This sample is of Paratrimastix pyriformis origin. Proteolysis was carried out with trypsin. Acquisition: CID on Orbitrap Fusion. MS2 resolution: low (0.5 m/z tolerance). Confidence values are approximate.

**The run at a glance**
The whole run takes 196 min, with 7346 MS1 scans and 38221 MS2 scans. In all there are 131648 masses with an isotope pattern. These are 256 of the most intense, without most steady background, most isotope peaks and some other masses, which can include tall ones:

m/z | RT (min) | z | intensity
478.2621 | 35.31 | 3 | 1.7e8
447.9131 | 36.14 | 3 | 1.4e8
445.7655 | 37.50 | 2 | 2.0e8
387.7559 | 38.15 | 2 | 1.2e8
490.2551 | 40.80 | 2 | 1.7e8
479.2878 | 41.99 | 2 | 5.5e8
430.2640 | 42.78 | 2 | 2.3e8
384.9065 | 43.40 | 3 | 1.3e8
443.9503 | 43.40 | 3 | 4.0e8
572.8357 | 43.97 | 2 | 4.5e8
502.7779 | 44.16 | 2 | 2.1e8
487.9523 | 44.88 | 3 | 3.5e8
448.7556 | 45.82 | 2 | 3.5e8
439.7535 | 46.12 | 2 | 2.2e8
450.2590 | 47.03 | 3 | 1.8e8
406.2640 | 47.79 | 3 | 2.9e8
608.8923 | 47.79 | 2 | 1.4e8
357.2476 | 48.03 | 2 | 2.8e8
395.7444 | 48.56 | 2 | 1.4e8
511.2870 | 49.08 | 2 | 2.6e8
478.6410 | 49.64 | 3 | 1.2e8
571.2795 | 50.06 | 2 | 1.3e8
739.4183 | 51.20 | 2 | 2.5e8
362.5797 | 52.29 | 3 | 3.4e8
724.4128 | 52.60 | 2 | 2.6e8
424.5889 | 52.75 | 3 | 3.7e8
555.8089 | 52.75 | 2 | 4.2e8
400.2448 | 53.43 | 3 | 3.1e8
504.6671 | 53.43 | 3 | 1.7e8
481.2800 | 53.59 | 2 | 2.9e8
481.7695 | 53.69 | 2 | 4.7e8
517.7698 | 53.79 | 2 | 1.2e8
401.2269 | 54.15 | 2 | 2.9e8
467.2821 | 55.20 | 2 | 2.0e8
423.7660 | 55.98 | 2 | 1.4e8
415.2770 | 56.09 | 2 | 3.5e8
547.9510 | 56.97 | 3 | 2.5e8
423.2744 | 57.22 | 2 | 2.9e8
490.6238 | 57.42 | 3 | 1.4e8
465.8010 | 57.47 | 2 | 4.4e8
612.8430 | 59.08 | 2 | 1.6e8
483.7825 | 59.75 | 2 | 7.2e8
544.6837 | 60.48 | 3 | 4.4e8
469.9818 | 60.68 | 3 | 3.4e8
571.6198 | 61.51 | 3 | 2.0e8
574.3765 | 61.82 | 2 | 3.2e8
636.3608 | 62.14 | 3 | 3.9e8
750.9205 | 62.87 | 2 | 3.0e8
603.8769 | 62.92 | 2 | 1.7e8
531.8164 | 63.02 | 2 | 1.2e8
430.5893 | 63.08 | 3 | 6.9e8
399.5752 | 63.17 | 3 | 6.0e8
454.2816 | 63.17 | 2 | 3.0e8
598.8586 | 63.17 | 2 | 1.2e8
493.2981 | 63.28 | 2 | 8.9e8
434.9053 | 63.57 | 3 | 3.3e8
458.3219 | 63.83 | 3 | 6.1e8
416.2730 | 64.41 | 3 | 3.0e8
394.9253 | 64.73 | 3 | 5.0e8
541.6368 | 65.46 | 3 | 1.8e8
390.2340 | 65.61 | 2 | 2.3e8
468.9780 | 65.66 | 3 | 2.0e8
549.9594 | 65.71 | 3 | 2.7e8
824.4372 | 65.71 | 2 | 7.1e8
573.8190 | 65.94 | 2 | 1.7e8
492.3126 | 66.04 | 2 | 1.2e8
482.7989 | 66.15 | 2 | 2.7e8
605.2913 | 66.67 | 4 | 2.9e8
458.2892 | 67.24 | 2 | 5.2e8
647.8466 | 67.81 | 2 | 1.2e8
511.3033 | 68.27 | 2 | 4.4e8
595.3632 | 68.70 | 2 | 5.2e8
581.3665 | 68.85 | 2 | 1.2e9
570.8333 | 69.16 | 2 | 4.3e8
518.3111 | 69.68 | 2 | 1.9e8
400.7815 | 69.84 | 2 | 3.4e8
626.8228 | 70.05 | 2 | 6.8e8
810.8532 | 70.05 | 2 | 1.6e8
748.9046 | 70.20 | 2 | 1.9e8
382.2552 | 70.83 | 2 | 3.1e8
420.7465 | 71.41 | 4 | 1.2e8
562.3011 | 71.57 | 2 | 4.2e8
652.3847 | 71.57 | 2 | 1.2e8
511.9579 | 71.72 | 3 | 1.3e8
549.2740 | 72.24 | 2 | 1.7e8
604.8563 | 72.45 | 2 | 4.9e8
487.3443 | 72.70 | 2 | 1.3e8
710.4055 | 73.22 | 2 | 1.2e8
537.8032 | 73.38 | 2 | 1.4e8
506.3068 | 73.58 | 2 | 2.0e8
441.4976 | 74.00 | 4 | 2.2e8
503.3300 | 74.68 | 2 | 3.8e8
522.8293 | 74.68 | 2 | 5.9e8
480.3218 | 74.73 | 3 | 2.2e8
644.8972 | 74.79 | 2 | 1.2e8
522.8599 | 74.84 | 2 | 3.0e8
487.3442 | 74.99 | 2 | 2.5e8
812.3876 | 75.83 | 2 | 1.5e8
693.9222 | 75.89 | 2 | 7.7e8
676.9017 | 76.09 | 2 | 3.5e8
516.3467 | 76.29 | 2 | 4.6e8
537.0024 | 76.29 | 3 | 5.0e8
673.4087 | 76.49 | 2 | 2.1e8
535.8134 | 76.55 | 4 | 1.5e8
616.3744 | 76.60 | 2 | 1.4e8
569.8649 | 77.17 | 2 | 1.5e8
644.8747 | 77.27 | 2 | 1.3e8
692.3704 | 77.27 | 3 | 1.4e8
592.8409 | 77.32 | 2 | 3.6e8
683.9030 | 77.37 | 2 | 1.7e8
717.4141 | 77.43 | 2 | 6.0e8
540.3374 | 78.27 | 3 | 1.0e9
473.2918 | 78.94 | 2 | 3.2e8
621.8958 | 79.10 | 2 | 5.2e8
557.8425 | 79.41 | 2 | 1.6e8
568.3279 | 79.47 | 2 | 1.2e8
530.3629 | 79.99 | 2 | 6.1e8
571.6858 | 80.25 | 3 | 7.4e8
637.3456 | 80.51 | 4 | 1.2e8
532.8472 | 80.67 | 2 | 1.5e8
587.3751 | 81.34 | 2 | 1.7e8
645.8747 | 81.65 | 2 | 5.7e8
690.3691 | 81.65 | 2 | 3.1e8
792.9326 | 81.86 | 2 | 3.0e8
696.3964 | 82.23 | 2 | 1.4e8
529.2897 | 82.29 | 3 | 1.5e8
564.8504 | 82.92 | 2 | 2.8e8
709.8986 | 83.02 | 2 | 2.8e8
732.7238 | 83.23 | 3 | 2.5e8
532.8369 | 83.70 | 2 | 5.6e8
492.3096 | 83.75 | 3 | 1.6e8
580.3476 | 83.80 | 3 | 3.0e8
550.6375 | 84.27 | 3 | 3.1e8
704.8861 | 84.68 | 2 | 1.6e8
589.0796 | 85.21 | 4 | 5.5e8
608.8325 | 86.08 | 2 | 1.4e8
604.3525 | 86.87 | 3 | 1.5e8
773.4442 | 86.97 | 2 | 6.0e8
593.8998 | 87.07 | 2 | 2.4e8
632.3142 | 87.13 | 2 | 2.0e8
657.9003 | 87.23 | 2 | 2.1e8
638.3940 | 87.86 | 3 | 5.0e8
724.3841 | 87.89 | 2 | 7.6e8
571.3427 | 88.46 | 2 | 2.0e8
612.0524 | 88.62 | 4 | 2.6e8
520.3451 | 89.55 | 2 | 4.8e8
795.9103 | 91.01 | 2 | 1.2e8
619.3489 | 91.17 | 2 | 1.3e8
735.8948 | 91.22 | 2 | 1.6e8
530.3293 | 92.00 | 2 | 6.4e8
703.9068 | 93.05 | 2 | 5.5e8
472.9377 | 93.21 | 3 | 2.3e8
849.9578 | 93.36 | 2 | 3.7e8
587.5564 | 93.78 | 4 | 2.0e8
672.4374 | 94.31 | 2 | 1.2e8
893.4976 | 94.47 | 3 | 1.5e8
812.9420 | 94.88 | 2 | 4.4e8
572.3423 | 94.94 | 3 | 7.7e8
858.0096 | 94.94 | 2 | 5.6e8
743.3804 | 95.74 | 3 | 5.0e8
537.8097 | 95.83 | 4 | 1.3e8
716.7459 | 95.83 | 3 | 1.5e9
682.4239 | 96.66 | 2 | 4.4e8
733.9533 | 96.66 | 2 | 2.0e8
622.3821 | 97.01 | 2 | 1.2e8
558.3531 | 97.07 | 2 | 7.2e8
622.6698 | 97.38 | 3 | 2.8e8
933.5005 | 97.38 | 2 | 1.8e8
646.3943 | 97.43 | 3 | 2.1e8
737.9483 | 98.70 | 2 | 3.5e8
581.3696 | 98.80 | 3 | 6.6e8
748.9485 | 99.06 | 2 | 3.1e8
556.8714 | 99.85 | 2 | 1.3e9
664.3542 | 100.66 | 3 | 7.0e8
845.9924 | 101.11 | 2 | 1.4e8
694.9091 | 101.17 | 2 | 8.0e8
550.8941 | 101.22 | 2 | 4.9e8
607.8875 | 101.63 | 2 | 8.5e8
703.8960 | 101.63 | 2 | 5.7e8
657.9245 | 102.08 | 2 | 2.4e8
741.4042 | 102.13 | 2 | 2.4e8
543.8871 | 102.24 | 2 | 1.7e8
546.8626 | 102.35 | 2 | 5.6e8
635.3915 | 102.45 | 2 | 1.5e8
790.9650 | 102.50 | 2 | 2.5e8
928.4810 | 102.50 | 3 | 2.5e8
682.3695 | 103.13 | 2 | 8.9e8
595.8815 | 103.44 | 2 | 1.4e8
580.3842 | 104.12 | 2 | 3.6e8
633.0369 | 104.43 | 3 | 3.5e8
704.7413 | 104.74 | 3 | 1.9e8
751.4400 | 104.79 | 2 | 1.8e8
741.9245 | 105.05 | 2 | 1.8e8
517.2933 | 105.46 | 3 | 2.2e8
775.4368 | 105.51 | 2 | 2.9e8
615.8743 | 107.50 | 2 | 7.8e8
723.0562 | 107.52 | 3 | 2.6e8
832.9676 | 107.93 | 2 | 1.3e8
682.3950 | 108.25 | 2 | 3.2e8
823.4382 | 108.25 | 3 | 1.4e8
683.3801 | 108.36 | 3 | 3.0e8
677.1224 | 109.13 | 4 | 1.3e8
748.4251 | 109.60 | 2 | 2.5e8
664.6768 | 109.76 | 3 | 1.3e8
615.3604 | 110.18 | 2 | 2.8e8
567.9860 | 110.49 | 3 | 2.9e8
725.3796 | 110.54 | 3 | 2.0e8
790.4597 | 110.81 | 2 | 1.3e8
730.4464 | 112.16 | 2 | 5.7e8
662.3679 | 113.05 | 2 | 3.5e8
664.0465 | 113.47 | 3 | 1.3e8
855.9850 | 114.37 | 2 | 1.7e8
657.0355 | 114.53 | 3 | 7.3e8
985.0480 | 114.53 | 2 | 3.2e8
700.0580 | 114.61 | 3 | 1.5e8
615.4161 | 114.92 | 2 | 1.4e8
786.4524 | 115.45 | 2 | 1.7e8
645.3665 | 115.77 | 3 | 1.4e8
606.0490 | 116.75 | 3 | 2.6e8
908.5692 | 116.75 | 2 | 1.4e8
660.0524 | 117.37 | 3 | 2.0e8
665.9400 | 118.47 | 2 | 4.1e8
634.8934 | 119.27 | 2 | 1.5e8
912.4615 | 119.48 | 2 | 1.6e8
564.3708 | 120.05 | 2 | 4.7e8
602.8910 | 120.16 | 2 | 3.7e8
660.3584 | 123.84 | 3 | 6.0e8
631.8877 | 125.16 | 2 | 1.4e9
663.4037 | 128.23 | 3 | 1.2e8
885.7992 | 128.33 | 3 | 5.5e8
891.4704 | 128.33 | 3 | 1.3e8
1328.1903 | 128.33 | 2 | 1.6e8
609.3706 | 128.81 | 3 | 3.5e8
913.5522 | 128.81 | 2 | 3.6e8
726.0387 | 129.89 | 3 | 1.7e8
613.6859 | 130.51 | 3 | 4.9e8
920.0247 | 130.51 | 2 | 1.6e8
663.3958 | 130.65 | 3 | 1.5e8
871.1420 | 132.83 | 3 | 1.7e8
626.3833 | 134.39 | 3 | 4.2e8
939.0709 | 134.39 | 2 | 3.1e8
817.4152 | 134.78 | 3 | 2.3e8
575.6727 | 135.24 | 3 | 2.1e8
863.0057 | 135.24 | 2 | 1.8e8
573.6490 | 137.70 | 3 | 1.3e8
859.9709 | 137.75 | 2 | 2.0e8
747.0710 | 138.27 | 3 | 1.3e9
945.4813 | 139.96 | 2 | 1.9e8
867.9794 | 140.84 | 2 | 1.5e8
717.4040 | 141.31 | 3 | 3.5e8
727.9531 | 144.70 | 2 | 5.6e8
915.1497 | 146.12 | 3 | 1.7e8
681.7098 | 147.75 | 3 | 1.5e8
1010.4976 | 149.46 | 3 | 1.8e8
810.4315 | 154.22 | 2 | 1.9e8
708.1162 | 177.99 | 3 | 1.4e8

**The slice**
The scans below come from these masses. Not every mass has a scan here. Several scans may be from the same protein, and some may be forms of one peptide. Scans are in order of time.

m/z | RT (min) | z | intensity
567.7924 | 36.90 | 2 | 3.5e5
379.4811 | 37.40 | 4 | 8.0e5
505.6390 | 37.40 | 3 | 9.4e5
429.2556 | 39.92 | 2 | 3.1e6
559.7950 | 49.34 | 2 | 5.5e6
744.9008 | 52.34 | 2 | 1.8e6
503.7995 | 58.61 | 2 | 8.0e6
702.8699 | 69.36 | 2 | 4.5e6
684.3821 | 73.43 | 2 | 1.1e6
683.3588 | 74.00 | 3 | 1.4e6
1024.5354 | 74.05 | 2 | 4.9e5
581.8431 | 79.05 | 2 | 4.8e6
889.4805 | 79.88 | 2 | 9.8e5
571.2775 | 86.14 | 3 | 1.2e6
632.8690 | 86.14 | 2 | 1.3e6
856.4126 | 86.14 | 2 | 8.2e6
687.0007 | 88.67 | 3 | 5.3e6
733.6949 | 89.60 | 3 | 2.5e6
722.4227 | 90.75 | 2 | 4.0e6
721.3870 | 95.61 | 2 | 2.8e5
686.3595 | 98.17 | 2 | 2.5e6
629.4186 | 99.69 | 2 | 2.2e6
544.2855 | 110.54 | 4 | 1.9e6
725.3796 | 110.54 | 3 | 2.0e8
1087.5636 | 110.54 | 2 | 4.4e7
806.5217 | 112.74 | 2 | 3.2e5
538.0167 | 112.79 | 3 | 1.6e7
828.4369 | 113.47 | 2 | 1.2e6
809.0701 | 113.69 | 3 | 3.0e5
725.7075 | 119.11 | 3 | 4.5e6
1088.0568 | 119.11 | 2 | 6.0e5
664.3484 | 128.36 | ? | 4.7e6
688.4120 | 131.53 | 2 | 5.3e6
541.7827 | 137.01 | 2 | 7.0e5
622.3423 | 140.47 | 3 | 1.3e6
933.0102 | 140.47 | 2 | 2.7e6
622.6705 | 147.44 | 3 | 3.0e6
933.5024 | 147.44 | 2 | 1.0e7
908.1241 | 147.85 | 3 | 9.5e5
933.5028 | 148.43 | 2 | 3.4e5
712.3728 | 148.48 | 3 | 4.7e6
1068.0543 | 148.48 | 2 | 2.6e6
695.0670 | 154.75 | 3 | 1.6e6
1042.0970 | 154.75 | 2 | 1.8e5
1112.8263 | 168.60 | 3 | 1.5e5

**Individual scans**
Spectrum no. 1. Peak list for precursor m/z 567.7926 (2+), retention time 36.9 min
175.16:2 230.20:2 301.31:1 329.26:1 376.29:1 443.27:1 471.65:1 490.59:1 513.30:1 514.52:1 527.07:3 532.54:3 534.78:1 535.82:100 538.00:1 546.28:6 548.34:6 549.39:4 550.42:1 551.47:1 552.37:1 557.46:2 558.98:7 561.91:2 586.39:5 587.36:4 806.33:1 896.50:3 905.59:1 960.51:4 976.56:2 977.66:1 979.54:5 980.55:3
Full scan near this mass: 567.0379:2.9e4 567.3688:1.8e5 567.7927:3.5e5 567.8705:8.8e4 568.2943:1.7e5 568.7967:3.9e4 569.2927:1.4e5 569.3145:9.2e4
Peptide: (+229.16)-VNGPTM(+15.99)DR (prob. 90%)
From: Arp2/3 complex 41 kDa subunit (PAPYR_2099, A0ABQ8USK1)
Matched peaks:
558.98	precursor-H2O 2+
960.51	b7

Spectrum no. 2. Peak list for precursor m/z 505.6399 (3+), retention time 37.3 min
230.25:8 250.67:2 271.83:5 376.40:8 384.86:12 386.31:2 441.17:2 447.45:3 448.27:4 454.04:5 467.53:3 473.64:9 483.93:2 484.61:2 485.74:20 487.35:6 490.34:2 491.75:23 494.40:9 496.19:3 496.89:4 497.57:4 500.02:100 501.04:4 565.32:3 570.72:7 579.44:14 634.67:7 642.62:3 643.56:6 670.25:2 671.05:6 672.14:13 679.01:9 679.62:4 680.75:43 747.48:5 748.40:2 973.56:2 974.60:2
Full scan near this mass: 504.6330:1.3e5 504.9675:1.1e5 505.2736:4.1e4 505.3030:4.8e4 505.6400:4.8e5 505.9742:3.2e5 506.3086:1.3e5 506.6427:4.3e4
Peptide: (+229.16)-RRPEIEEK(+229.16) (prob. 98%)
From: ATP-dependent RNA helicase DEAH13 (PAPYR_4964, A0ABQ8UIW9)
Matched peaks:
500.02	precursor-H2O 3+
384.86	b4 2+
376.40	y1
747.48	y4
271.83	b2 2+
565.32	y7 2+
973.56	y6
386.31	b1
748.40	y4 isotope

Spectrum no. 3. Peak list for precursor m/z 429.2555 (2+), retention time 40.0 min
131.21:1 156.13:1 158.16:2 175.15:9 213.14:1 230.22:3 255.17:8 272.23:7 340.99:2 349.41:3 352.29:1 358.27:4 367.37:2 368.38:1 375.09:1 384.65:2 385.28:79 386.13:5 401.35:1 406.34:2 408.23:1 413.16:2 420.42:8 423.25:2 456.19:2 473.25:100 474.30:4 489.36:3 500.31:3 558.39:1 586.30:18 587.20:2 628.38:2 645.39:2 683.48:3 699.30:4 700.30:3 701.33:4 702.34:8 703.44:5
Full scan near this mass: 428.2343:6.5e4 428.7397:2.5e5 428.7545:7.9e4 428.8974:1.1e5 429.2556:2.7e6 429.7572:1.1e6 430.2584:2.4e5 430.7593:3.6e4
Peptide: none found

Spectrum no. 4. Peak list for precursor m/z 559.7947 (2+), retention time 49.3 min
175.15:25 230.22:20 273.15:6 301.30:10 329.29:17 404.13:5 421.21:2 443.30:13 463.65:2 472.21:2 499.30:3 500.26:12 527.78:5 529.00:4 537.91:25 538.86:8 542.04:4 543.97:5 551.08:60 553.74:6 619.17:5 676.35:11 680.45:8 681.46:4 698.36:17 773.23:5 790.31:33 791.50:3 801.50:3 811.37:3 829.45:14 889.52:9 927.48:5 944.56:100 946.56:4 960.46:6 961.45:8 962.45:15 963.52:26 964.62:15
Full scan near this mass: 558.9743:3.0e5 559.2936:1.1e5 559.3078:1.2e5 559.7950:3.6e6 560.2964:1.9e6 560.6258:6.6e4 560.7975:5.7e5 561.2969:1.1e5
Peptide: (+229.16)-VNGPTMDR (prob. 99%)
From: Arp2/3 complex 41 kDa subunit (PAPYR_2099, A0ABQ8USK1)
Matched peaks:
944.56	b7
551.08	precursor-H2O 2+
790.31	y7
175.15	y1
698.36	b5
329.29	b1
829.45	b6
443.30	b2
500.26	b3
676.35	y6
301.30	a1
680.45	b5-H2O
273.15	y2-NH3
404.13	y3-NH3
927.48	b7-NH3
619.17	y5
801.50	a6
791.50	y7 isotope
811.37	b6-H2O
472.21	a3
421.21	y3

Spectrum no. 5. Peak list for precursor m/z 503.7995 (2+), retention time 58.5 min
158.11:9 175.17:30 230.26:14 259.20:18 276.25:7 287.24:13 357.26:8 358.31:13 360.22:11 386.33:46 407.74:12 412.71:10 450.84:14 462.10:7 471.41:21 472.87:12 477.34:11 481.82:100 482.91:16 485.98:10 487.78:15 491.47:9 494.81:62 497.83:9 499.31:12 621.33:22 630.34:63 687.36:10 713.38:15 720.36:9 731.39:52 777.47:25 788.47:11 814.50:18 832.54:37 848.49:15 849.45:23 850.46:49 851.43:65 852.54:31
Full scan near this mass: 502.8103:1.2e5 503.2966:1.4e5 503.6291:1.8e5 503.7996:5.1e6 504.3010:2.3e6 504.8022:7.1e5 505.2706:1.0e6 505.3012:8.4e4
Peptide: (+229.16)-GVIMTTR (prob. 99%)
From: Arp2/3 complex 41 kDa subunit (PAPYR_2099, A0ABQ8USK1)
Matched peaks:
630.34	b4
494.81	precursor-H2O 2+
731.39	b5
386.33	b2
832.54	b6
175.17	y1
621.33	y5
471.41	a3
814.50	b6-H2O
259.20	a1 or y2-NH3
713.38	b5-H2O
358.31	a2
287.24	b1
499.31	b3
360.22	y3-NH3
720.36	y6
158.11	y1-NH3
276.25	y2

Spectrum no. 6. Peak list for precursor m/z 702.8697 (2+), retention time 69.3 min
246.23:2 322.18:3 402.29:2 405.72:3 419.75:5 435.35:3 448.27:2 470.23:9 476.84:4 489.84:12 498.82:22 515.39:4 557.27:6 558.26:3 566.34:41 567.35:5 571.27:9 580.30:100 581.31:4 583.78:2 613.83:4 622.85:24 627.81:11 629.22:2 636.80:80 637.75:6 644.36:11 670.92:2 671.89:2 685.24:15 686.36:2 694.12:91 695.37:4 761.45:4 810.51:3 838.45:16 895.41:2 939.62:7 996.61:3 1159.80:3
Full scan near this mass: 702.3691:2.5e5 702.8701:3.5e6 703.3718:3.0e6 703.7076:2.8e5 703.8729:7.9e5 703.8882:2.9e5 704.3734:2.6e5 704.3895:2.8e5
Peptide: (+229.16)-TALEGHTGYIN (prob. 99%)
From: Guanine nucleotide-binding protein (PAPYR_234, A0ABQ8UVT2)
Matched peaks:
580.30	b9 2+
694.12	precursor-H2O 2+
636.80	b10 2+
498.82	b8 2+
838.45	b6
489.84	b8-H2O 2+
644.36	b4
470.23	b7 2+
939.62	b7
761.45	y7
515.39	b3
996.61	b8
810.51	a6
1159.80	b9
402.29	b2
448.27	y4-H2O
246.23	y2

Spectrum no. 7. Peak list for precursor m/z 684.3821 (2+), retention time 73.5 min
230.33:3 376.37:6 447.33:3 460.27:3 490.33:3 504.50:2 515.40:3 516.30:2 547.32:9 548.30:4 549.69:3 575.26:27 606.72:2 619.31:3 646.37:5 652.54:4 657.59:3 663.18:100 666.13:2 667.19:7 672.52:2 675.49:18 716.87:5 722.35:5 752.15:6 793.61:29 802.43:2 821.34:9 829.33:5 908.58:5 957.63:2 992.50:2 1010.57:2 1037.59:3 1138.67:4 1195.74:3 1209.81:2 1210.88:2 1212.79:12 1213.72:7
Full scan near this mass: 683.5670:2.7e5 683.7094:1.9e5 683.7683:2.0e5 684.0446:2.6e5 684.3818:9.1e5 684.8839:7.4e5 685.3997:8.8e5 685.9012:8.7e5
Peptide: (+229.16)-TEDFVGNK(+229.16) (prob. 99%)
From: ATP-dependent RNA helicase DEAH13 (PAPYR_4964, A0ABQ8UIW9)
Matched peaks:
793.61	y5
575.26	b3
675.49	precursor-H2O 2+
547.32	y3 or a3
821.34	b5
376.37	y1
646.37	y4
908.58	y6
722.35	b4
460.27	b2
490.33	y2
1037.59	y7
992.50	b7

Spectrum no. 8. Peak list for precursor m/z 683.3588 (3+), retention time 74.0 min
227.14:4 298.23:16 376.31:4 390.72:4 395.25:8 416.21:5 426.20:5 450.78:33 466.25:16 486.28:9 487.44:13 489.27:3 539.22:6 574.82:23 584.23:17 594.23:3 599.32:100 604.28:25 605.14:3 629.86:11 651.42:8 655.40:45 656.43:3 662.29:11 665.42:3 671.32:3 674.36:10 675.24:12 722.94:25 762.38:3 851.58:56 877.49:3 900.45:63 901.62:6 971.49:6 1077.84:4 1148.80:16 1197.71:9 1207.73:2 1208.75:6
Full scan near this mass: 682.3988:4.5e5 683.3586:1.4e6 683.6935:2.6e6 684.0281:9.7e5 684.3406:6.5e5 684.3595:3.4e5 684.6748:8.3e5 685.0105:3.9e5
Peptide: (+229.16)-GEAPVPAPEAPQAPASSSR (prob. 90%)
From: ATP-dependent RNA helicase DEAH13 (PAPYR_4964, A0ABQ8UIW9)
Matched peaks:
599.32	y12 2+
900.45	y9
851.58	b7
655.40	a5
450.78	y9 2+
722.94	b13 2+
604.28	y6
574.82	b10 2+
584.23	b4
1148.80	b10
487.44	b3
675.24	y7
674.36	y14-H2O 2+
1197.71	y12
486.28	y10 2+
539.22	b9 2+
901.62	y9 isotope
971.49	y10
416.21	b2
665.42	b5-H2O
489.27	y5-H2O
605.14	y6 isotope

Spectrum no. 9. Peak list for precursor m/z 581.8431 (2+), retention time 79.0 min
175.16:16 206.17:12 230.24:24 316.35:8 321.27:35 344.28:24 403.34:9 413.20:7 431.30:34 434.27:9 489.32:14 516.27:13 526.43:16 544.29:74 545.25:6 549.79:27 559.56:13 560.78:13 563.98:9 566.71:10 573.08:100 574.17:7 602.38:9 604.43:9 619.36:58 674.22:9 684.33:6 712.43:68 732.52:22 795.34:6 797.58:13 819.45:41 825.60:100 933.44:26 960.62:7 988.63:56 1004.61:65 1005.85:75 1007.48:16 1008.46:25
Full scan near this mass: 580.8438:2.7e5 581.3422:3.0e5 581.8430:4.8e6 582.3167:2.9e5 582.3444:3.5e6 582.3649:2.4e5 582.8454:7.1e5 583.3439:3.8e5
Peptide: (+229.16)-NSLPALYR (prob. 99%)
From: Prohibitin (PAPYR_9058, A0ABQ8UEU4)
Matched peaks:
573.08	precursor-H2O 2+
825.60	b6
544.29	b3
712.43	b5
619.36	y5
988.63	b7
819.45	y7
431.30	b2
344.28	b1
732.52	y6
175.16	y1
526.43	b3-H2O
797.58	a6
516.27	a3
602.38	y5-NH3
403.34	a2
434.27	y3-NH3
316.35	a1
960.62	a7
413.20	b2-H2O
545.25	b3 isotope
684.33	a5

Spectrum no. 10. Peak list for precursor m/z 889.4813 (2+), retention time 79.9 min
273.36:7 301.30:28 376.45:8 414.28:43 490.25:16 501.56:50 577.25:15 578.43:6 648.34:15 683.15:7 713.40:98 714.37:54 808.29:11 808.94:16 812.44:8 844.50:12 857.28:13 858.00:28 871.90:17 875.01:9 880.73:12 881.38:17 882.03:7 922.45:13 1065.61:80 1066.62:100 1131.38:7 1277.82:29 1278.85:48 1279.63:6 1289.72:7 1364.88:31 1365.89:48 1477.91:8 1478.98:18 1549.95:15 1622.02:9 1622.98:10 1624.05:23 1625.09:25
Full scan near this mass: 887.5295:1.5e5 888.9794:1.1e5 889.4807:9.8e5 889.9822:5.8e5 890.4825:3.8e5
Peptide: (+229.16)-AISPDGSLC(+57.02)ASGGK(+229.16) (prob. 99%)
From: Guanine nucleotide-binding protein (PAPYR_234, A0ABQ8UVT2)
Matched peaks:
713.40	b5
1065.61	y9
714.37	b5 isotope
501.56	b3
414.28	b2
1364.88	y12
1277.82	y11
301.30	b1
881.38	precursor-NH3 2+
490.25	y3
648.34	y5
577.25	y4
857.28	b7
880.73	precursor-H2O 2+
808.29	y6
1477.91	y13
376.45	y1
683.15	y12 2+
273.36	a1
578.43	y4 isotope

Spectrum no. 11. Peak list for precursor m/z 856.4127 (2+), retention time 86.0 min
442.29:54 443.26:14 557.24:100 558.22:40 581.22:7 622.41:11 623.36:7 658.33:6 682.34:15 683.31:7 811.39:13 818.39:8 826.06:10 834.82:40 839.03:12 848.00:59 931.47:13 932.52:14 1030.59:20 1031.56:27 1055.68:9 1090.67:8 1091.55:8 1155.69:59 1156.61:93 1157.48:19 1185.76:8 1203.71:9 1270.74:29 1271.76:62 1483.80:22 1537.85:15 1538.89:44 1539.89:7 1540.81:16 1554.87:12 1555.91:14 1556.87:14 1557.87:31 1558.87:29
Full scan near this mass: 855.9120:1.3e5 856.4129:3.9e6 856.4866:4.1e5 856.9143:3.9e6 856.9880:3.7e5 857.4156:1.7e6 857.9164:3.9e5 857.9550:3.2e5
Peptide: (+229.16)-PDDTC(+57.02)LVTAGYDR (prob. 99%)
From: Guanine nucleotide-binding protein (PAPYR_234, A0ABQ8UVT2)
Matched peaks:
557.24	b3
1155.69	y10
442.29	b2
558.22	b3 isotope
1270.74	y11
1030.59	b7
682.34	y6
1537.85	b12
443.26	b2 isotope
931.47	b6
818.39	b5
1185.76	b9-NH3
683.31	y6 isotope
581.22	y5
658.33	b4

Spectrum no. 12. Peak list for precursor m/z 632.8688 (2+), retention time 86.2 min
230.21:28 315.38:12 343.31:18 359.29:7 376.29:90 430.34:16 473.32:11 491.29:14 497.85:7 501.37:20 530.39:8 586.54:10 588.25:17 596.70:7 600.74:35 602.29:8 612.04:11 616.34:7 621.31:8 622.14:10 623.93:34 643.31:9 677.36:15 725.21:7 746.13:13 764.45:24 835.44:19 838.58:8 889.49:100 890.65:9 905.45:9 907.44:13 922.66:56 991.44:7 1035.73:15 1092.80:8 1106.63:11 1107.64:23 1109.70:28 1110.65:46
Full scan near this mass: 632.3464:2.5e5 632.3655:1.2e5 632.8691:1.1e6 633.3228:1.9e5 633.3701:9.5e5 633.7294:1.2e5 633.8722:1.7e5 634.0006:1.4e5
Peptide: (+229.16)-LSASWDK(+229.16) (prob. 99%)
From: Guanine nucleotide-binding protein (PAPYR_234, A0ABQ8UVT2)
Matched peaks:
889.49	b6
376.29	y1
922.66	y6
623.93	precursor-H2O 2+
764.45	y4
501.37	b3
835.44	y5
343.31	b1
588.25	b4
430.34	b2
677.36	y3
491.29	y2
315.38	a1
473.32	a3 or y2-H2O
905.45	y6-NH3
890.65	b6 isotope
359.29	y1-NH3

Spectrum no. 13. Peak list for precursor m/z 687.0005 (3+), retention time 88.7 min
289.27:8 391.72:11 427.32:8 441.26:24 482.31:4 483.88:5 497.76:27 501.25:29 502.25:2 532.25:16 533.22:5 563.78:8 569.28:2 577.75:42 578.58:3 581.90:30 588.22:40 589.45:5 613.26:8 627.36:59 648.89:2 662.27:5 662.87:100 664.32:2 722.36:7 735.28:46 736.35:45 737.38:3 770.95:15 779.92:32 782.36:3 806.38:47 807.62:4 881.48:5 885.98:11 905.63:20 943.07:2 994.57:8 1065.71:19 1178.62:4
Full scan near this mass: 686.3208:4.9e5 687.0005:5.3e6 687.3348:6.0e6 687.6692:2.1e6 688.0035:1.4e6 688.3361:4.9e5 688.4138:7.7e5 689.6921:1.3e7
Peptide: (+229.16)-DHQGDVLC(+57.02)VAFSPDNR (prob. 99%)
From: Guanine nucleotide-binding protein (PAPYR_234, A0ABQ8UVT2)
Matched peaks:
662.87	b10 2+
627.36	b9 2+
806.38	y7
735.28	y6
577.75	b8 2+
588.22	y5
779.92	b12 2+
501.25	y4
497.76	b7 2+
441.26	b6 2+
905.63	y8
1065.71	y9
770.95	b12-H2O 2+
885.98	b14 2+
391.72	b5 2+
289.27	y2
994.57	b7
881.48	b6
1178.62	y10
482.31	b2
782.36	b5
502.25	y4 isotope
943.07	b15 2+

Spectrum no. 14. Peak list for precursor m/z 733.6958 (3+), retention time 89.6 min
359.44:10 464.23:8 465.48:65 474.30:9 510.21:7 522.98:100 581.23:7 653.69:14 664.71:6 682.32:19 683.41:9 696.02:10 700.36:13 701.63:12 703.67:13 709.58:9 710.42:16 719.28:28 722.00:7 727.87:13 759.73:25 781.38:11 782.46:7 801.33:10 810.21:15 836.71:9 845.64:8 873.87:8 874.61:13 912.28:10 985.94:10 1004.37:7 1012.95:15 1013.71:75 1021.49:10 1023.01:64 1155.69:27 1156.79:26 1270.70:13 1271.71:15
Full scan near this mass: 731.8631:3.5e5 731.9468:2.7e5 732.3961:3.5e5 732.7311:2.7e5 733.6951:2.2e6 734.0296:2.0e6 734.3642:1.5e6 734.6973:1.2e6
Against scan 11, this peptide measures about 487.25 Da heavier. The peaks in common include that scan's y5, y6, y10 and y11.
Peptide: (+229.16)-FSPRPDDTC(+57.02)LVTAGYDR (prob. 99%)
From: Guanine nucleotide-binding protein (PAPYR_234, A0ABQ8UVT2)
Matched peaks:
522.98	b7 2+
465.48	b6 2+
1155.69	y10
759.73	b11 2+
682.32	y6
810.21	b12 2+
1012.95	b16 2+
653.69	b9 2+
700.36	b4-NH3
727.87	precursor-H2O 3+
1270.70	y11
781.38	y7
912.28	y16 2+
359.44	b4 2+
836.71	b13-H2O 2+
683.41	y6 isotope
873.87	b14 2+
464.23	b2
845.64	b13 2+
782.46	y7 isotope
510.21	y4
581.23	y5

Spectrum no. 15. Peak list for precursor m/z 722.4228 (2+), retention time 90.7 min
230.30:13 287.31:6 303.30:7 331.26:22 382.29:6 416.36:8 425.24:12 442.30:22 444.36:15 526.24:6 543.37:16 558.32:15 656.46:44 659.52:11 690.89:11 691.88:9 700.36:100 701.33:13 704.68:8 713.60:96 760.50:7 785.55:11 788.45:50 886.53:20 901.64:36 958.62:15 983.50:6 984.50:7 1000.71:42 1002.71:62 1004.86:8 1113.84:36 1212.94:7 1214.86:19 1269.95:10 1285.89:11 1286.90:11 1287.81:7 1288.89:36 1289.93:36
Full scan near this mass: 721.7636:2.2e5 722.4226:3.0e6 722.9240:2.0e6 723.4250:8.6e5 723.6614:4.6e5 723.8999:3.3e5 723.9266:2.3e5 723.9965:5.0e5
Peptide: (+229.16)-TINTEITPLGR (prob. 99%)
From: ATP-dependent RNA helicase DEAH13 (PAPYR_4964, A0ABQ8UIW9)
Matched peaks:
713.60	precursor-H2O 2+
1002.71	b7
788.45	b5
656.46	y6
1000.71	y9
901.64	b6
1113.84	y10
331.26	b1
442.30	y4
886.53	y8
543.37	y5
558.32	b3
444.36	b2
425.24	y4-NH3
785.55	y7
659.52	b4
1269.95	b10
416.36	a2
984.50	b7-H2O
760.50	a5
303.30	a1
1212.94	b9
983.50	y9-NH3
526.24	y5-NH3

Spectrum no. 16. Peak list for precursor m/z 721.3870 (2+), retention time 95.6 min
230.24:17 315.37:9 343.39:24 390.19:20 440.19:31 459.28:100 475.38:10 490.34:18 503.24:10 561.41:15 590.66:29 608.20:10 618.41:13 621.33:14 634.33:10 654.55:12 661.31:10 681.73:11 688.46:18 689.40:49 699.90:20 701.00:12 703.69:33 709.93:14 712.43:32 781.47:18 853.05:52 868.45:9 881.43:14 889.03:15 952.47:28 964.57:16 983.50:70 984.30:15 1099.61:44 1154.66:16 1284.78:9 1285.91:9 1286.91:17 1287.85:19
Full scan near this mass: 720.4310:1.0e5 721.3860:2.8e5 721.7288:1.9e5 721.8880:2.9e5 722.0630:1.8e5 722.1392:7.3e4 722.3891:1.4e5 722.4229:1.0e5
Peptide: (+229.16)-LFAGYSDGNIR (prob. 99%)
From: Guanine nucleotide-binding protein (PAPYR_234, A0ABQ8UVT2)
Matched peaks:
459.28	y4
983.50	b7
1099.61	y10
712.43	precursor-H2O 2+
952.47	y9
343.39	b1
490.34	b2
781.47	b5
1154.66	b9
561.41	b3
881.43	y8
618.41	b4
661.31	y6
868.45	b6
315.37	a1

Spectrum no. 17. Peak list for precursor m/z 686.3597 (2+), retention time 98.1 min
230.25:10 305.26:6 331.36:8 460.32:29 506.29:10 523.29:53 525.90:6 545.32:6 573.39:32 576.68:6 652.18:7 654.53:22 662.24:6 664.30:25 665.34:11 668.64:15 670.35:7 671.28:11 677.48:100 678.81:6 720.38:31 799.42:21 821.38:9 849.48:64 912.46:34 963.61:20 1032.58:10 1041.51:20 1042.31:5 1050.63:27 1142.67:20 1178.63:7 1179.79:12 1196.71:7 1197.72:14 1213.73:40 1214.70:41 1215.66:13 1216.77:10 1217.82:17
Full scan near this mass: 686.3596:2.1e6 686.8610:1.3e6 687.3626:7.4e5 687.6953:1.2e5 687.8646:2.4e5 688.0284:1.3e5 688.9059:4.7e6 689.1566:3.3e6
Peptide: (+229.16)-TELFENSFR (prob. 99%)
From: HECT-type E3 ubiquitin transferase (PAPYR_297, A0ABQ8V1V1)
Matched peaks:
677.48	precursor-H2O 2+
849.48	b5
523.29	y4
912.46	y7
573.39	b3
720.38	b4
460.32	b2
1050.63	b7
799.42	y6
1041.51	y8
963.61	b6
1197.72	b8
506.29	y4-NH3
1032.58	b7-H2O
331.36	b1
305.26	y2-NH3
545.32	a3
1042.31	y8 isotope

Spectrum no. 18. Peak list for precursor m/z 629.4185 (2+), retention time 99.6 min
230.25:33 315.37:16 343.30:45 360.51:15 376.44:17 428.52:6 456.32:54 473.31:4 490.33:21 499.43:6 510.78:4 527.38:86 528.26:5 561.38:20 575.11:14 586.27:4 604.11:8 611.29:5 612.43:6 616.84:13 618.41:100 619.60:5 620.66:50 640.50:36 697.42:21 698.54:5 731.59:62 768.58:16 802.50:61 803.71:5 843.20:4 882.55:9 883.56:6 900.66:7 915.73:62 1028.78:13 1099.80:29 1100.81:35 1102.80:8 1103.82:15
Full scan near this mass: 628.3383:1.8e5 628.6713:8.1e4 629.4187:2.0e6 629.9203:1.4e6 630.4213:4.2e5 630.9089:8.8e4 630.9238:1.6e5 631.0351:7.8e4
Peptide: (+229.16)-LLALGANK(+229.16) (prob. 99%)
From: HECT-type E3 ubiquitin transferase (PAPYR_297, A0ABQ8V1V1)
Matched peaks:
618.41	y4
527.38	b3
915.73	y7
731.59	y5
802.50	y6
456.32	b2
620.66	precursor-H2O 2+
343.30	b1
640.50	b4
490.33	y2
697.42	b5
561.38	y3
376.44	y1
315.37	a1
768.58	b6
882.55	b7
428.52	a2
883.56	b7 isotope
612.43	a4
499.43	a3
528.26	b3 isotope
619.60	y4 isotope
698.54	b5 isotope
473.31	y2-NH3

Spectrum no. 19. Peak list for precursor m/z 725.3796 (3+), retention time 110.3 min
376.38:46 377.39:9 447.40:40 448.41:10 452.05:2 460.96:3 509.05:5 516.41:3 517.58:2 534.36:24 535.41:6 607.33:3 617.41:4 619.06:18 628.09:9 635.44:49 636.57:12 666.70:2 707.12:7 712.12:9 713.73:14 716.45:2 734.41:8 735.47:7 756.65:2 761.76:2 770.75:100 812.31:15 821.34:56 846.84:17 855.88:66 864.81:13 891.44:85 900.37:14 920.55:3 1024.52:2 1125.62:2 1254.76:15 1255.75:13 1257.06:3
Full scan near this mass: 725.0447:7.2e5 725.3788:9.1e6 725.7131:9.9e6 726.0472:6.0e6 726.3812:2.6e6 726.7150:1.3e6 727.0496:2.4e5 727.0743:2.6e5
Peptide: (+229.16)-YTIQEC(+57.02)TEWVTSAK(+229.16) (prob. 99%)
From: Guanine nucleotide-binding protein (PAPYR_234, A0ABQ8UVT2)
Matched peaks:
770.75	b10 2+
891.44	y13 2+
821.34	b11 2+
635.44	y4
376.38	y1
447.40	y2
534.36	y3
619.06	b8-H2O 2+
1254.76	b8
900.37	b13 2+
1255.75	b8 isotope
864.81	b12 2+
636.57	y4 isotope
448.41	y2 isotope
628.09	b8 2+
712.12	b9-H2O 2+ or y10-NH3 2+
377.39	y1 isotope
734.41	y5
535.41	y3 isotope
617.41	y4-H2O
607.33	b3
460.96	y6 2+
920.55	y6
1024.52	b6
1125.62	b7
716.45	y5-H2O

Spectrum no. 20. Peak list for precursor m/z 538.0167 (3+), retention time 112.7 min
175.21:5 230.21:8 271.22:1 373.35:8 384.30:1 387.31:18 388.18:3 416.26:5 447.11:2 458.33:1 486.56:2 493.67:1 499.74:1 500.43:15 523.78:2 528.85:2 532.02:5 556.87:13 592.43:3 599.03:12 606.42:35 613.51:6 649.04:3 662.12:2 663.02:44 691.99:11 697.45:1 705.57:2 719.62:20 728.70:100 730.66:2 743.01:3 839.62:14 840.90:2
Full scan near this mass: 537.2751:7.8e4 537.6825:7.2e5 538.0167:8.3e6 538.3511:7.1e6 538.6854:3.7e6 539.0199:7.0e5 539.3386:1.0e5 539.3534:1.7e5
Peptide: (+229.16)-WK(+229.16)PELVLLR (prob. 99%)
From: Arp2/3 complex 41 kDa subunit (PAPYR_2099, A0ABQ8USK1)
Matched peaks:
663.02	b7 2+
606.42	b6 2+
719.62	b8 2+
387.31	b2 2+
500.43	y4
839.62	y7
556.87	b5 2+
599.03	y8 2+
613.51	y5
175.21	y1
416.26	b1

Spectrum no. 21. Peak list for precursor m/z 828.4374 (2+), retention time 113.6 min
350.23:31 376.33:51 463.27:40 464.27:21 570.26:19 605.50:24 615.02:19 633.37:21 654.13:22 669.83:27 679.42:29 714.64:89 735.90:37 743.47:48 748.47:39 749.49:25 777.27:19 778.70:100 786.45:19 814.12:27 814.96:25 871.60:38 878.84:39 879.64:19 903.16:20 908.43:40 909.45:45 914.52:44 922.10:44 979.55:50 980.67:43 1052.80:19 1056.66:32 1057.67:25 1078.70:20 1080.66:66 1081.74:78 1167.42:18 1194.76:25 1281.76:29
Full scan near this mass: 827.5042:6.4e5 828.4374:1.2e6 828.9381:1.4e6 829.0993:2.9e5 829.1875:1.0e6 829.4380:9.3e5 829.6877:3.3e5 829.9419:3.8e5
Peptide: YWLITAC(+57.02)DSGIK(+229.16) (prob. 99%)
From: Guanine nucleotide-binding protein (PAPYR_234, A0ABQ8UVT2)
Matched peaks:
1080.66	y8
376.33	y1
979.55	y7
908.43	y6 or b7
463.27	b3
748.47	y5 or b6
350.23	b2
654.13	y10 2+
633.37	y4
1167.42	b10

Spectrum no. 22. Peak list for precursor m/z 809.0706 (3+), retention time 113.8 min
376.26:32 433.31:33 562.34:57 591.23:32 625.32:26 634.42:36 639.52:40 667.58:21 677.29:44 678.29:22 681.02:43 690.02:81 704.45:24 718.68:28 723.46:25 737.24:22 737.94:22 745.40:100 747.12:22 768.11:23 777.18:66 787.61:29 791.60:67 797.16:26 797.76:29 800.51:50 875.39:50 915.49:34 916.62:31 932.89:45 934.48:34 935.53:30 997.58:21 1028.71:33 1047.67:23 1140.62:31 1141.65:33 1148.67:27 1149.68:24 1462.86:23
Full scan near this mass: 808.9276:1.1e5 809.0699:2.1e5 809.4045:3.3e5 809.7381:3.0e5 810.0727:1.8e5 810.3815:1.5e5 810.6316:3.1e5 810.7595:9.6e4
Peptide: (+229.16)-EMFMFGPAHTLEGADEGK(+229.16) (prob. 99%)
From: ATP-dependent RNA helicase DEAH13 (PAPYR_4964, A0ABQ8UIW9)
Matched peaks:
690.02	b10 2+ or y17 3+
562.34	y3
875.39	b14 2+
932.89	b15 2+
677.29	y4
681.02	b10-H2O 2+
639.52	b9 2+
934.48	y7
915.49	b5
433.31	y2
376.26	y1
1140.62	b8
1148.67	y9
1149.68	y9 isotope
1047.67	y8
737.24	b11-H2O 2+
678.29	y4 isotope

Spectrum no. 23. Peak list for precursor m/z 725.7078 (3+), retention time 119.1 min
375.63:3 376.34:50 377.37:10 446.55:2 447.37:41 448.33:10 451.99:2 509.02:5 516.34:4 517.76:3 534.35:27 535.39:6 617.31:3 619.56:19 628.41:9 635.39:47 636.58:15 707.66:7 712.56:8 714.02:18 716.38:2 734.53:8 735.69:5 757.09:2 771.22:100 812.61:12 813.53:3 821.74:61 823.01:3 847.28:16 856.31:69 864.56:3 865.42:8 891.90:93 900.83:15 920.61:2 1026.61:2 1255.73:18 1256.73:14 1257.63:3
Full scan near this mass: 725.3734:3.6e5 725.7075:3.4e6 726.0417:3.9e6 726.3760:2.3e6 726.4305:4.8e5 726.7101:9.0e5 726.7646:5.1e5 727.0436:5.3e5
Against scan 19, the neutral mass is about 0.98 Da heavier. Shared peaks include scan 19's b13 2+, y1, y2, y3, y4, y5, y6 and y13 2+.
Peptide: (+229.16)-YTIQ(+0.98)EC(+57.02)TEWVTSAK(+229.16) (prob. 85%)
From: Guanine nucleotide-binding protein (PAPYR_234, A0ABQ8UVT2)
Matched peaks:
771.22	b10 2+
891.90	y13 2+
856.31	b12-H2O 2+
821.74	b11 2+
376.34	y1
635.39	y4
447.37	y2
534.35	y3
619.56	b8-H2O 2+
1255.73	b8
636.58	y4 isotope
900.83	b13 2+
1256.73	b8 isotope
812.61	b11-H2O 2+
377.37	y1 isotope
448.33	y2 isotope
628.41	b8 2+
712.56	b9-H2O 2+
865.42	b5
734.53	y5
535.39	y3 isotope
735.69	y5 isotope
617.31	y4-H2O
716.38	y5-H2O
920.61	y6

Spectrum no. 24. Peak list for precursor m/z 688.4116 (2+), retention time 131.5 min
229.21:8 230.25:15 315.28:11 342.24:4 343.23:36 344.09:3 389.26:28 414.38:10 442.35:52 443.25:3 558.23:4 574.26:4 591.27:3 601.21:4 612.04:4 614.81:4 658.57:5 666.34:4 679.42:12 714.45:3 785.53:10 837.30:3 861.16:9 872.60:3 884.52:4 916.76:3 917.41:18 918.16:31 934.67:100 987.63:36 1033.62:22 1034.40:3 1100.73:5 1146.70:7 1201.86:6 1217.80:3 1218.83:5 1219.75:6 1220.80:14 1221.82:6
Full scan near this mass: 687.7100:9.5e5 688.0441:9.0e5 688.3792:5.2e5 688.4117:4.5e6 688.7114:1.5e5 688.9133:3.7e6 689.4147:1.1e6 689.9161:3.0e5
Peptide: (+229.16)-ELLEAVVFAR (prob. 80%) / (+229.16)-LELEAVVFAR (prob. 10%)
These differ by one swap of neighbours.
From: SP-RING-type domain-containing protein (PAPYR_3830, A0ABQ8URY6), if the peptide is right
Matched peaks for the first candidate:
679.42	precursor-H2O 2+
785.53	b5
229.21	y2-NH3
1201.86	b9
574.26	y5-NH3
884.52	b6
714.45	b4
591.27	y5

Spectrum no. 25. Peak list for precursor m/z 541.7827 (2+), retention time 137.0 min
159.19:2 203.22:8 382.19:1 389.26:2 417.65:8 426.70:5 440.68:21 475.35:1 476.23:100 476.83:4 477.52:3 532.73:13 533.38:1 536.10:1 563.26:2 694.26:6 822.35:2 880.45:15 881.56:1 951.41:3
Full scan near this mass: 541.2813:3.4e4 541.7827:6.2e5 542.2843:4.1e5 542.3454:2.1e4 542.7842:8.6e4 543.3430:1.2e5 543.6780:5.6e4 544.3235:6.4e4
Peptide: (+229.16)-SVM(+15.99)MWAL (prob. 80%) / (+229.16)-SVMM(+15.99)WAL (prob. 15%)
These differ only in where the modification sits.
From: Guanine nucleotide-binding protein (PAPYR_234, A0ABQ8UVT2)
Matched peaks for the first candidate:
880.45	b5
532.73	precursor-H2O 2+
203.22	y2
694.26	b4
951.41	b6
159.19	immonium W
389.26	y3
563.26	b3
881.56	b5 isotope

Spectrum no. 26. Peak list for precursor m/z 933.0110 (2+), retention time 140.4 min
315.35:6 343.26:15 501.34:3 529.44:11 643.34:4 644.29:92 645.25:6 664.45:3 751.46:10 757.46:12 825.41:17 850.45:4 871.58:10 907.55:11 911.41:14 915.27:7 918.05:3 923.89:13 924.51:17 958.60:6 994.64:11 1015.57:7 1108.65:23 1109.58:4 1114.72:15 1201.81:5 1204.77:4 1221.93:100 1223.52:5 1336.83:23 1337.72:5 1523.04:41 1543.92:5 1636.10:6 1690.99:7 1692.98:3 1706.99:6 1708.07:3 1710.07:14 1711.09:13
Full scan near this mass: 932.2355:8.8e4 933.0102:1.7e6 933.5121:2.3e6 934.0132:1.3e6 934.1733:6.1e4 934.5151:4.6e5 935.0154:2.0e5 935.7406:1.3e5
Peptide: (+229.16)-LWDINSGVSTQLFR (prob. 99%)
From: Guanine nucleotide-binding protein (PAPYR_234, A0ABQ8UVT2)
Matched peaks:
1221.93	y11
644.29	b3
1523.04	y13
1108.65	y10
1336.83	y12
1114.72	b8
343.26	b1
923.89	precursor-H2O 2+
757.46	b4
994.64	y9
529.44	b2
907.55	y8
751.46	y6
871.58	b5
1015.57	b7
1690.99	b13
315.35	a1
958.60	b6
645.25	b3 isotope
1543.92	b12
1337.72	y12 isotope
1201.81	b9
1204.77	y11-NH3
1109.58	y10 isotope
850.45	y7
501.34	a2
664.45	y5

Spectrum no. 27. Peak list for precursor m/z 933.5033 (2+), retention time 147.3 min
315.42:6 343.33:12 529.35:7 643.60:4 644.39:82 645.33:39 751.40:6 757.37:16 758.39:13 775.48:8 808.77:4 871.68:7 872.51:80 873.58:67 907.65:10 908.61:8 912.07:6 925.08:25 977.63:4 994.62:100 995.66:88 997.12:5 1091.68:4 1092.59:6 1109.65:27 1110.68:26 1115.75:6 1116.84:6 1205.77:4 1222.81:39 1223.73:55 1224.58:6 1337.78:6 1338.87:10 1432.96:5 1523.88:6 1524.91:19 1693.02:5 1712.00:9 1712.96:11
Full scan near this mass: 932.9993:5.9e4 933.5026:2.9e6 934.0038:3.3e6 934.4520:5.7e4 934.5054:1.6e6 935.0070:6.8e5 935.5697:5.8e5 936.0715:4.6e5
Relative to scan 26, this peptide measures about 0.98 Da heavier. Recurring here: that scan's b1, b2, b3, b4, y6, y8 and y9.
Peptide: (+229.16)-LWDIN(+0.98)SGVSTQLFR (prob. 98%)
From: Guanine nucleotide-binding protein (PAPYR_234, A0ABQ8UVT2)
Matched peaks:
994.62	y9
644.39	b3
872.51	b5
645.33	b3 isotope
1222.81	y11
1109.65	y10
757.37	b4
343.33	b1
907.65	y8
529.35	b2
1523.88	y13
751.40	y6
1092.59	y10-NH3
1337.78	y12
315.42	a1
1115.75	b8
1091.68	y10-H2O
1205.77	y11-NH3
977.63	y9-NH3

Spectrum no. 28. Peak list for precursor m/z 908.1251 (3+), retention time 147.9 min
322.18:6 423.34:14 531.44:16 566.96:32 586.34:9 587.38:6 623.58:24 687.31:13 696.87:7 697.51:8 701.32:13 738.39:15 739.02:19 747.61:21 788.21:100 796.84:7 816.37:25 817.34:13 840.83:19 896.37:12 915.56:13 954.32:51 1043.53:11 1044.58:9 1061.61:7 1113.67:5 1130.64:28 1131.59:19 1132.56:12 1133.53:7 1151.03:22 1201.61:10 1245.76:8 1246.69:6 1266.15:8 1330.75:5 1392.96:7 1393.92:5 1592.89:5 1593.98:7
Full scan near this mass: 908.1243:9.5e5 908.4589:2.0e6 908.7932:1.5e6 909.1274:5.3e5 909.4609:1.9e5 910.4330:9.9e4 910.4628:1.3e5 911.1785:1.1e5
Peptide: (+229.16)-EITNPNYALFTVSQVDDYTFR (prob. 99%)
From: HECT-type E3 ubiquitin transferase (PAPYR_297, A0ABQ8V1V1)
Matched peaks:
788.21	b12-H2O 2+
954.32	b15 2+
566.96	b8 2+
1130.64	y9
816.37	y6
623.58	b9 2+
1151.03	b18 2+
747.61	b11 2+
840.83	b13 2+
1131.59	y9 isotope
531.44	b7 2+
738.39	b11-H2O 2+
423.34	y3
817.34	y6 isotope
701.32	y5
687.31	b4
915.56	y7
1043.53	y8
586.34	y4
1245.76	b9
696.87	b10 2+
796.84	b12 2+
1061.61	b7
1392.96	b10
1246.69	b9 isotope
322.18	y2
1393.92	b10 isotope
1330.75	y11
1113.67	y9-NH3
1592.89	b12

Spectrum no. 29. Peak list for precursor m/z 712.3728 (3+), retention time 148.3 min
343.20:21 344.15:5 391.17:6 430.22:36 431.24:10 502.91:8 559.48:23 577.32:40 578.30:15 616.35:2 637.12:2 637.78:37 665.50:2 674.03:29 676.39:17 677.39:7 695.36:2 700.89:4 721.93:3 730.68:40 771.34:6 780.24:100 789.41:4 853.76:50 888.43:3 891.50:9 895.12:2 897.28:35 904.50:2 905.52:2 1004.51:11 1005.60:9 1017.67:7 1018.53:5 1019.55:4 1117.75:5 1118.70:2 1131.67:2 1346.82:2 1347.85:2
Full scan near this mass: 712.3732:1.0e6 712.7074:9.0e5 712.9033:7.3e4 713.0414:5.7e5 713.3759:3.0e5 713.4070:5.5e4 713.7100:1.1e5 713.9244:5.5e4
Peptide: (+229.16)-TLDC(+57.02)GDIINDLVFSPAR (prob. 99%)
From: Guanine nucleotide-binding protein (PAPYR_234, A0ABQ8UVT2)
Matched peaks:
780.24	b12 2+
853.76	b13 2+
730.68	b11 2+
577.32	y5
430.22	y4
897.28	b14 2+
674.03	b10 2+
559.48	b8 2+ or b3
343.20	y3
676.39	y6
578.30	y5 isotope
1004.51	b7
431.24	y4 isotope
1005.60	b7 isotope
891.50	b6
502.91	b7 2+
677.39	y6 isotope
1117.75	b8
1131.67	y10
1346.82	b10
1347.85	b10 isotope
1118.70	b8 isotope
904.50	y8
616.35	b9 2+

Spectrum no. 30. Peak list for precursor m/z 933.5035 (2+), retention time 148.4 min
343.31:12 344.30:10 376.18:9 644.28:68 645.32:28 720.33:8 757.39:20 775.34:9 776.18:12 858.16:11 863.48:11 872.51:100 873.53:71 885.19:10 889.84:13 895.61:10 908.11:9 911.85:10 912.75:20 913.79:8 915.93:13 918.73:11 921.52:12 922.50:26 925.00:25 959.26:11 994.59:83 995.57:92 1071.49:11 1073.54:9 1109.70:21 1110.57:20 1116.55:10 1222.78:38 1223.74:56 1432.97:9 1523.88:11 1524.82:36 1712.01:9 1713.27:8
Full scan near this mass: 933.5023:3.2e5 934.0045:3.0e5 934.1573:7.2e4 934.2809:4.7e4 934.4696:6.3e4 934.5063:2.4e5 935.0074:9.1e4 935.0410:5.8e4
The same precursor as scan 27. Shared peaks include that scan's b1, b3, b4, b5, y9, y10, y11 and y13.
Peptide: (+229.16)-LWDIN(+0.98)SGVSTQLFR (prob. 75%)
From: Guanine nucleotide-binding protein (PAPYR_234, A0ABQ8UVT2), if the peptide is right
Matched peaks:
872.51	b5
994.59	y9
873.53	b5 isotope
644.28	b3
1222.78	y11
645.32	b3 isotope
1109.70	y10
757.39	b4
343.31	b1
959.26	b6
1523.88	y13

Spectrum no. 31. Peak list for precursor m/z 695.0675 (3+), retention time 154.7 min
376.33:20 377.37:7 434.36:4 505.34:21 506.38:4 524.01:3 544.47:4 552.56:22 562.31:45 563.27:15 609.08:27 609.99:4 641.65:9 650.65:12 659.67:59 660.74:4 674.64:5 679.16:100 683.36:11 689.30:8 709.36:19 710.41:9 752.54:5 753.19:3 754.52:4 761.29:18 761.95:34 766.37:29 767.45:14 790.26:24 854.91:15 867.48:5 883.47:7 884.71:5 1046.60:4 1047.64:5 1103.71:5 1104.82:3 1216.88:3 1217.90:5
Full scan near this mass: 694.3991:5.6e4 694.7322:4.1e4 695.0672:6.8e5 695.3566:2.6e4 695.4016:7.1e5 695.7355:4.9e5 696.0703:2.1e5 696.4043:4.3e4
Peptide: (+229.16)-LQAVLEYGLTGFGEK(+229.16) (prob. 99%)
From: HECT-type E3 ubiquitin transferase (PAPYR_297, A0ABQ8V1V1)
Matched peaks:
679.16	b11-H2O 2+
659.67	b10 2+
562.31	y3
766.37	y5
609.08	b9 2+
790.26	b13 2+
552.56	b8 2+
505.34	y2
376.33	y1
709.36	y4
761.29	b12 2+
563.27	y3 isotope
854.91	b14 2+
767.45	y5 isotope
650.65	b10-H2O 2+
710.41	y4 isotope
689.30	precursor-H2O 3+
883.47	b6
377.37	y1 isotope
867.48	y6
1103.71	b8
752.54	b12-H2O 2+
434.36	y6 2+
506.38	y2 isotope
1046.60	b7
754.52	b5
1104.82	b8 isotope
524.01	b7 2+

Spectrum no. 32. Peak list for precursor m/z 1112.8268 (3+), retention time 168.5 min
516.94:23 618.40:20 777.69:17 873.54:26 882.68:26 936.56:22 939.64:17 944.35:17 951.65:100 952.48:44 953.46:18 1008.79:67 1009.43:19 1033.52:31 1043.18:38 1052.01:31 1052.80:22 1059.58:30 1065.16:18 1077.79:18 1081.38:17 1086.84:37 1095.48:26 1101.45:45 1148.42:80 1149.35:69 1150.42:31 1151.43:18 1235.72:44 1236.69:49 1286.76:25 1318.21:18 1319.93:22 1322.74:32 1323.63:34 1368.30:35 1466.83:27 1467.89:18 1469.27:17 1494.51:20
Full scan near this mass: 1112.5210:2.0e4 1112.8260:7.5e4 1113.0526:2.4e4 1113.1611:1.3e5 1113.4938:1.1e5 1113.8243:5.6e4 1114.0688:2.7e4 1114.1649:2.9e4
Peptide: no reliable match

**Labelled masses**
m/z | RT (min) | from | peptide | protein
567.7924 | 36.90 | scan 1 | (+229.16)-VNGPTM(+15.99)DR | Arp2/3 complex 41 kDa subunit (A0ABQ8USK1)
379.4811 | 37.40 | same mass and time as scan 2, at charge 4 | (+229.16)-RRPEIEEK(+229.16) | ATP-dependent RNA helicase DEAH13 (A0ABQ8UIW9)
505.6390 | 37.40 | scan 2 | (+229.16)-RRPEIEEK(+229.16) | ATP-dependent RNA helicase DEAH13 (A0ABQ8UIW9)
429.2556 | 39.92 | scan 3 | no label | -
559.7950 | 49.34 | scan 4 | (+229.16)-VNGPTMDR | Arp2/3 complex 41 kDa subunit (A0ABQ8USK1)
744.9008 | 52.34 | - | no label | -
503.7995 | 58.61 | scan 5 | (+229.16)-GVIMTTR | Arp2/3 complex 41 kDa subunit (A0ABQ8USK1)
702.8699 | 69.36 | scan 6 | (+229.16)-TALEGHTGYIN | Guanine nucleotide-binding protein (A0ABQ8UVT2)
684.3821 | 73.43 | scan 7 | (+229.16)-TEDFVGNK(+229.16) | ATP-dependent RNA helicase DEAH13 (A0ABQ8UIW9)
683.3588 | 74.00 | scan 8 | (+229.16)-GEAPVPAPEAPQAPASSSR | ATP-dependent RNA helicase DEAH13 (A0ABQ8UIW9)
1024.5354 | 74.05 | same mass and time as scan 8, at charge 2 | (+229.16)-GEAPVPAPEAPQAPASSSR | ATP-dependent RNA helicase DEAH13 (A0ABQ8UIW9)
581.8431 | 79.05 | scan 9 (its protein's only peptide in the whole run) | (+229.16)-NSLPALYR | Prohibitin (A0ABQ8UEU4) (rests on one peptide)
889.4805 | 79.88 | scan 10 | (+229.16)-AISPDGSLC(+57.02)ASGGK(+229.16) | Guanine nucleotide-binding protein (A0ABQ8UVT2)
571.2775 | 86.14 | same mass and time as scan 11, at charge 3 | (+229.16)-PDDTC(+57.02)LVTAGYDR | Guanine nucleotide-binding protein (A0ABQ8UVT2)
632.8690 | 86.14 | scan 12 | (+229.16)-LSASWDK(+229.16) | Guanine nucleotide-binding protein (A0ABQ8UVT2)
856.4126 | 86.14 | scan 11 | (+229.16)-PDDTC(+57.02)LVTAGYDR | Guanine nucleotide-binding protein (A0ABQ8UVT2)
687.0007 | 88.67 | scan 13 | (+229.16)-DHQGDVLC(+57.02)VAFSPDNR | Guanine nucleotide-binding protein (A0ABQ8UVT2)
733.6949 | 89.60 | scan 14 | (+229.16)-FSPRPDDTC(+57.02)LVTAGYDR | Guanine nucleotide-binding protein (A0ABQ8UVT2)
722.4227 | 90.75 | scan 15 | (+229.16)-TINTEITPLGR | ATP-dependent RNA helicase DEAH13 (A0ABQ8UIW9)
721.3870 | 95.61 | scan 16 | (+229.16)-LFAGYSDGNIR | Guanine nucleotide-binding protein (A0ABQ8UVT2)
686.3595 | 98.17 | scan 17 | (+229.16)-TELFENSFR | HECT-type E3 ubiquitin transferase (A0ABQ8V1V1)
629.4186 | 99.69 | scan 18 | (+229.16)-LLALGANK(+229.16) | HECT-type E3 ubiquitin transferase (A0ABQ8V1V1)
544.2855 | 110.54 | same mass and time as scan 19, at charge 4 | (+229.16)-YTIQEC(+57.02)TEWVTSAK(+229.16) | Guanine nucleotide-binding protein (A0ABQ8UVT2)
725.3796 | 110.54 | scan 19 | (+229.16)-YTIQEC(+57.02)TEWVTSAK(+229.16) | Guanine nucleotide-binding protein (A0ABQ8UVT2)
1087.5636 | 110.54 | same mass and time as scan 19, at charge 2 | (+229.16)-YTIQEC(+57.02)TEWVTSAK(+229.16) | Guanine nucleotide-binding protein (A0ABQ8UVT2)
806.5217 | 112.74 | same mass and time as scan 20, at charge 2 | (+229.16)-WK(+229.16)PELVLLR | Arp2/3 complex 41 kDa subunit (A0ABQ8USK1)
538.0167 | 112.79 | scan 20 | (+229.16)-WK(+229.16)PELVLLR | Arp2/3 complex 41 kDa subunit (A0ABQ8USK1)
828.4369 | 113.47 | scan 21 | YWLITAC(+57.02)DSGIK(+229.16) | Guanine nucleotide-binding protein (A0ABQ8UVT2)
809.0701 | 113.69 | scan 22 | (+229.16)-EMFMFGPAHTLEGADEGK(+229.16) | ATP-dependent RNA helicase DEAH13 (A0ABQ8UIW9)
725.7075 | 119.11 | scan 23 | (+229.16)-YTIQ(+0.98)EC(+57.02)TEWVTSAK(+229.16) | Guanine nucleotide-binding protein (A0ABQ8UVT2)
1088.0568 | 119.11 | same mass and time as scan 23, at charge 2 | (+229.16)-YTIQ(+0.98)EC(+57.02)TEWVTSAK(+229.16) | Guanine nucleotide-binding protein (A0ABQ8UVT2)
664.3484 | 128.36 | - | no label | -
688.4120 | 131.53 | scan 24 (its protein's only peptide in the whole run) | (+229.16)-ELLEAVVFAR (uncertain) | SP-RING-type domain-containing protein (A0ABQ8URY6), if the peptide is right (rests on one peptide)
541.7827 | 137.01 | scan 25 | (+229.16)-SVM(+15.99)MWAL (site uncertain) | Guanine nucleotide-binding protein (A0ABQ8UVT2)
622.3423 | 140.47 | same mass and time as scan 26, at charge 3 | (+229.16)-LWDINSGVSTQLFR | Guanine nucleotide-binding protein (A0ABQ8UVT2)
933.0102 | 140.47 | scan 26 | (+229.16)-LWDINSGVSTQLFR | Guanine nucleotide-binding protein (A0ABQ8UVT2)
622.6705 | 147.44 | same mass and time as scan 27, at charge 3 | (+229.16)-LWDIN(+0.98)SGVSTQLFR | Guanine nucleotide-binding protein (A0ABQ8UVT2)
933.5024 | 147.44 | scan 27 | (+229.16)-LWDIN(+0.98)SGVSTQLFR | Guanine nucleotide-binding protein (A0ABQ8UVT2)
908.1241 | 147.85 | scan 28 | (+229.16)-EITNPNYALFTVSQVDDYTFR | HECT-type E3 ubiquitin transferase (A0ABQ8V1V1)
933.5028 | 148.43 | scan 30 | (+229.16)-LWDIN(+0.98)SGVSTQLFR (uncertain) | Guanine nucleotide-binding protein (A0ABQ8UVT2), if the peptide is right
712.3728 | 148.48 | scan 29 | (+229.16)-TLDC(+57.02)GDIINDLVFSPAR | Guanine nucleotide-binding protein (A0ABQ8UVT2)
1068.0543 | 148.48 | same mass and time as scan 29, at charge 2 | (+229.16)-TLDC(+57.02)GDIINDLVFSPAR | Guanine nucleotide-binding protein (A0ABQ8UVT2)
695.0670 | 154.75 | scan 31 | (+229.16)-LQAVLEYGLTGFGEK(+229.16) | HECT-type E3 ubiquitin transferase (A0ABQ8V1V1)
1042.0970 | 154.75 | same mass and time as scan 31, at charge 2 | (+229.16)-LQAVLEYGLTGFGEK(+229.16) | HECT-type E3 ubiquitin transferase (A0ABQ8V1V1)
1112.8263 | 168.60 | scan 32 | no label | -

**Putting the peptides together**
- Scans 1, 4, 5 and 20: 3 peptides of Arp2/3 complex 41 kDa subunit (PAPYR_2099, A0ABQ8USK1). These scans cover residues 49-56, 103-111 and 273-279 of its 413 residues.
- Scans 2, 7, 8, 15 and 22: 5 peptides of ATP-dependent RNA helicase DEAH13 (PAPYR_4964, A0ABQ8UIW9). These scans cover residues 148-155, 426-433, 553-571, 997-1007 and 1045-1062 of its 1332 residues.
- Scans 6, 10, 11, 12, 13, 14, 16, 19, 21, 23, 25, 26, 27 and 29: 12 peptides of Guanine nucleotide-binding protein (PAPYR_234, A0ABQ8UVT2). These scans cover residues 42-48, 85-91, 95-124, 146-176, 190-200, 203-216, 233-261 and 304-314 of its 321 residues. Scan 30 may belong here too.
- Scans 17, 18, 28 and 31: 4 peptides of HECT-type E3 ubiquitin transferase (PAPYR_297, A0ABQ8V1V1). These scans cover residues 41-48, 418-426, 466-486 and 753-767 of its 767 residues.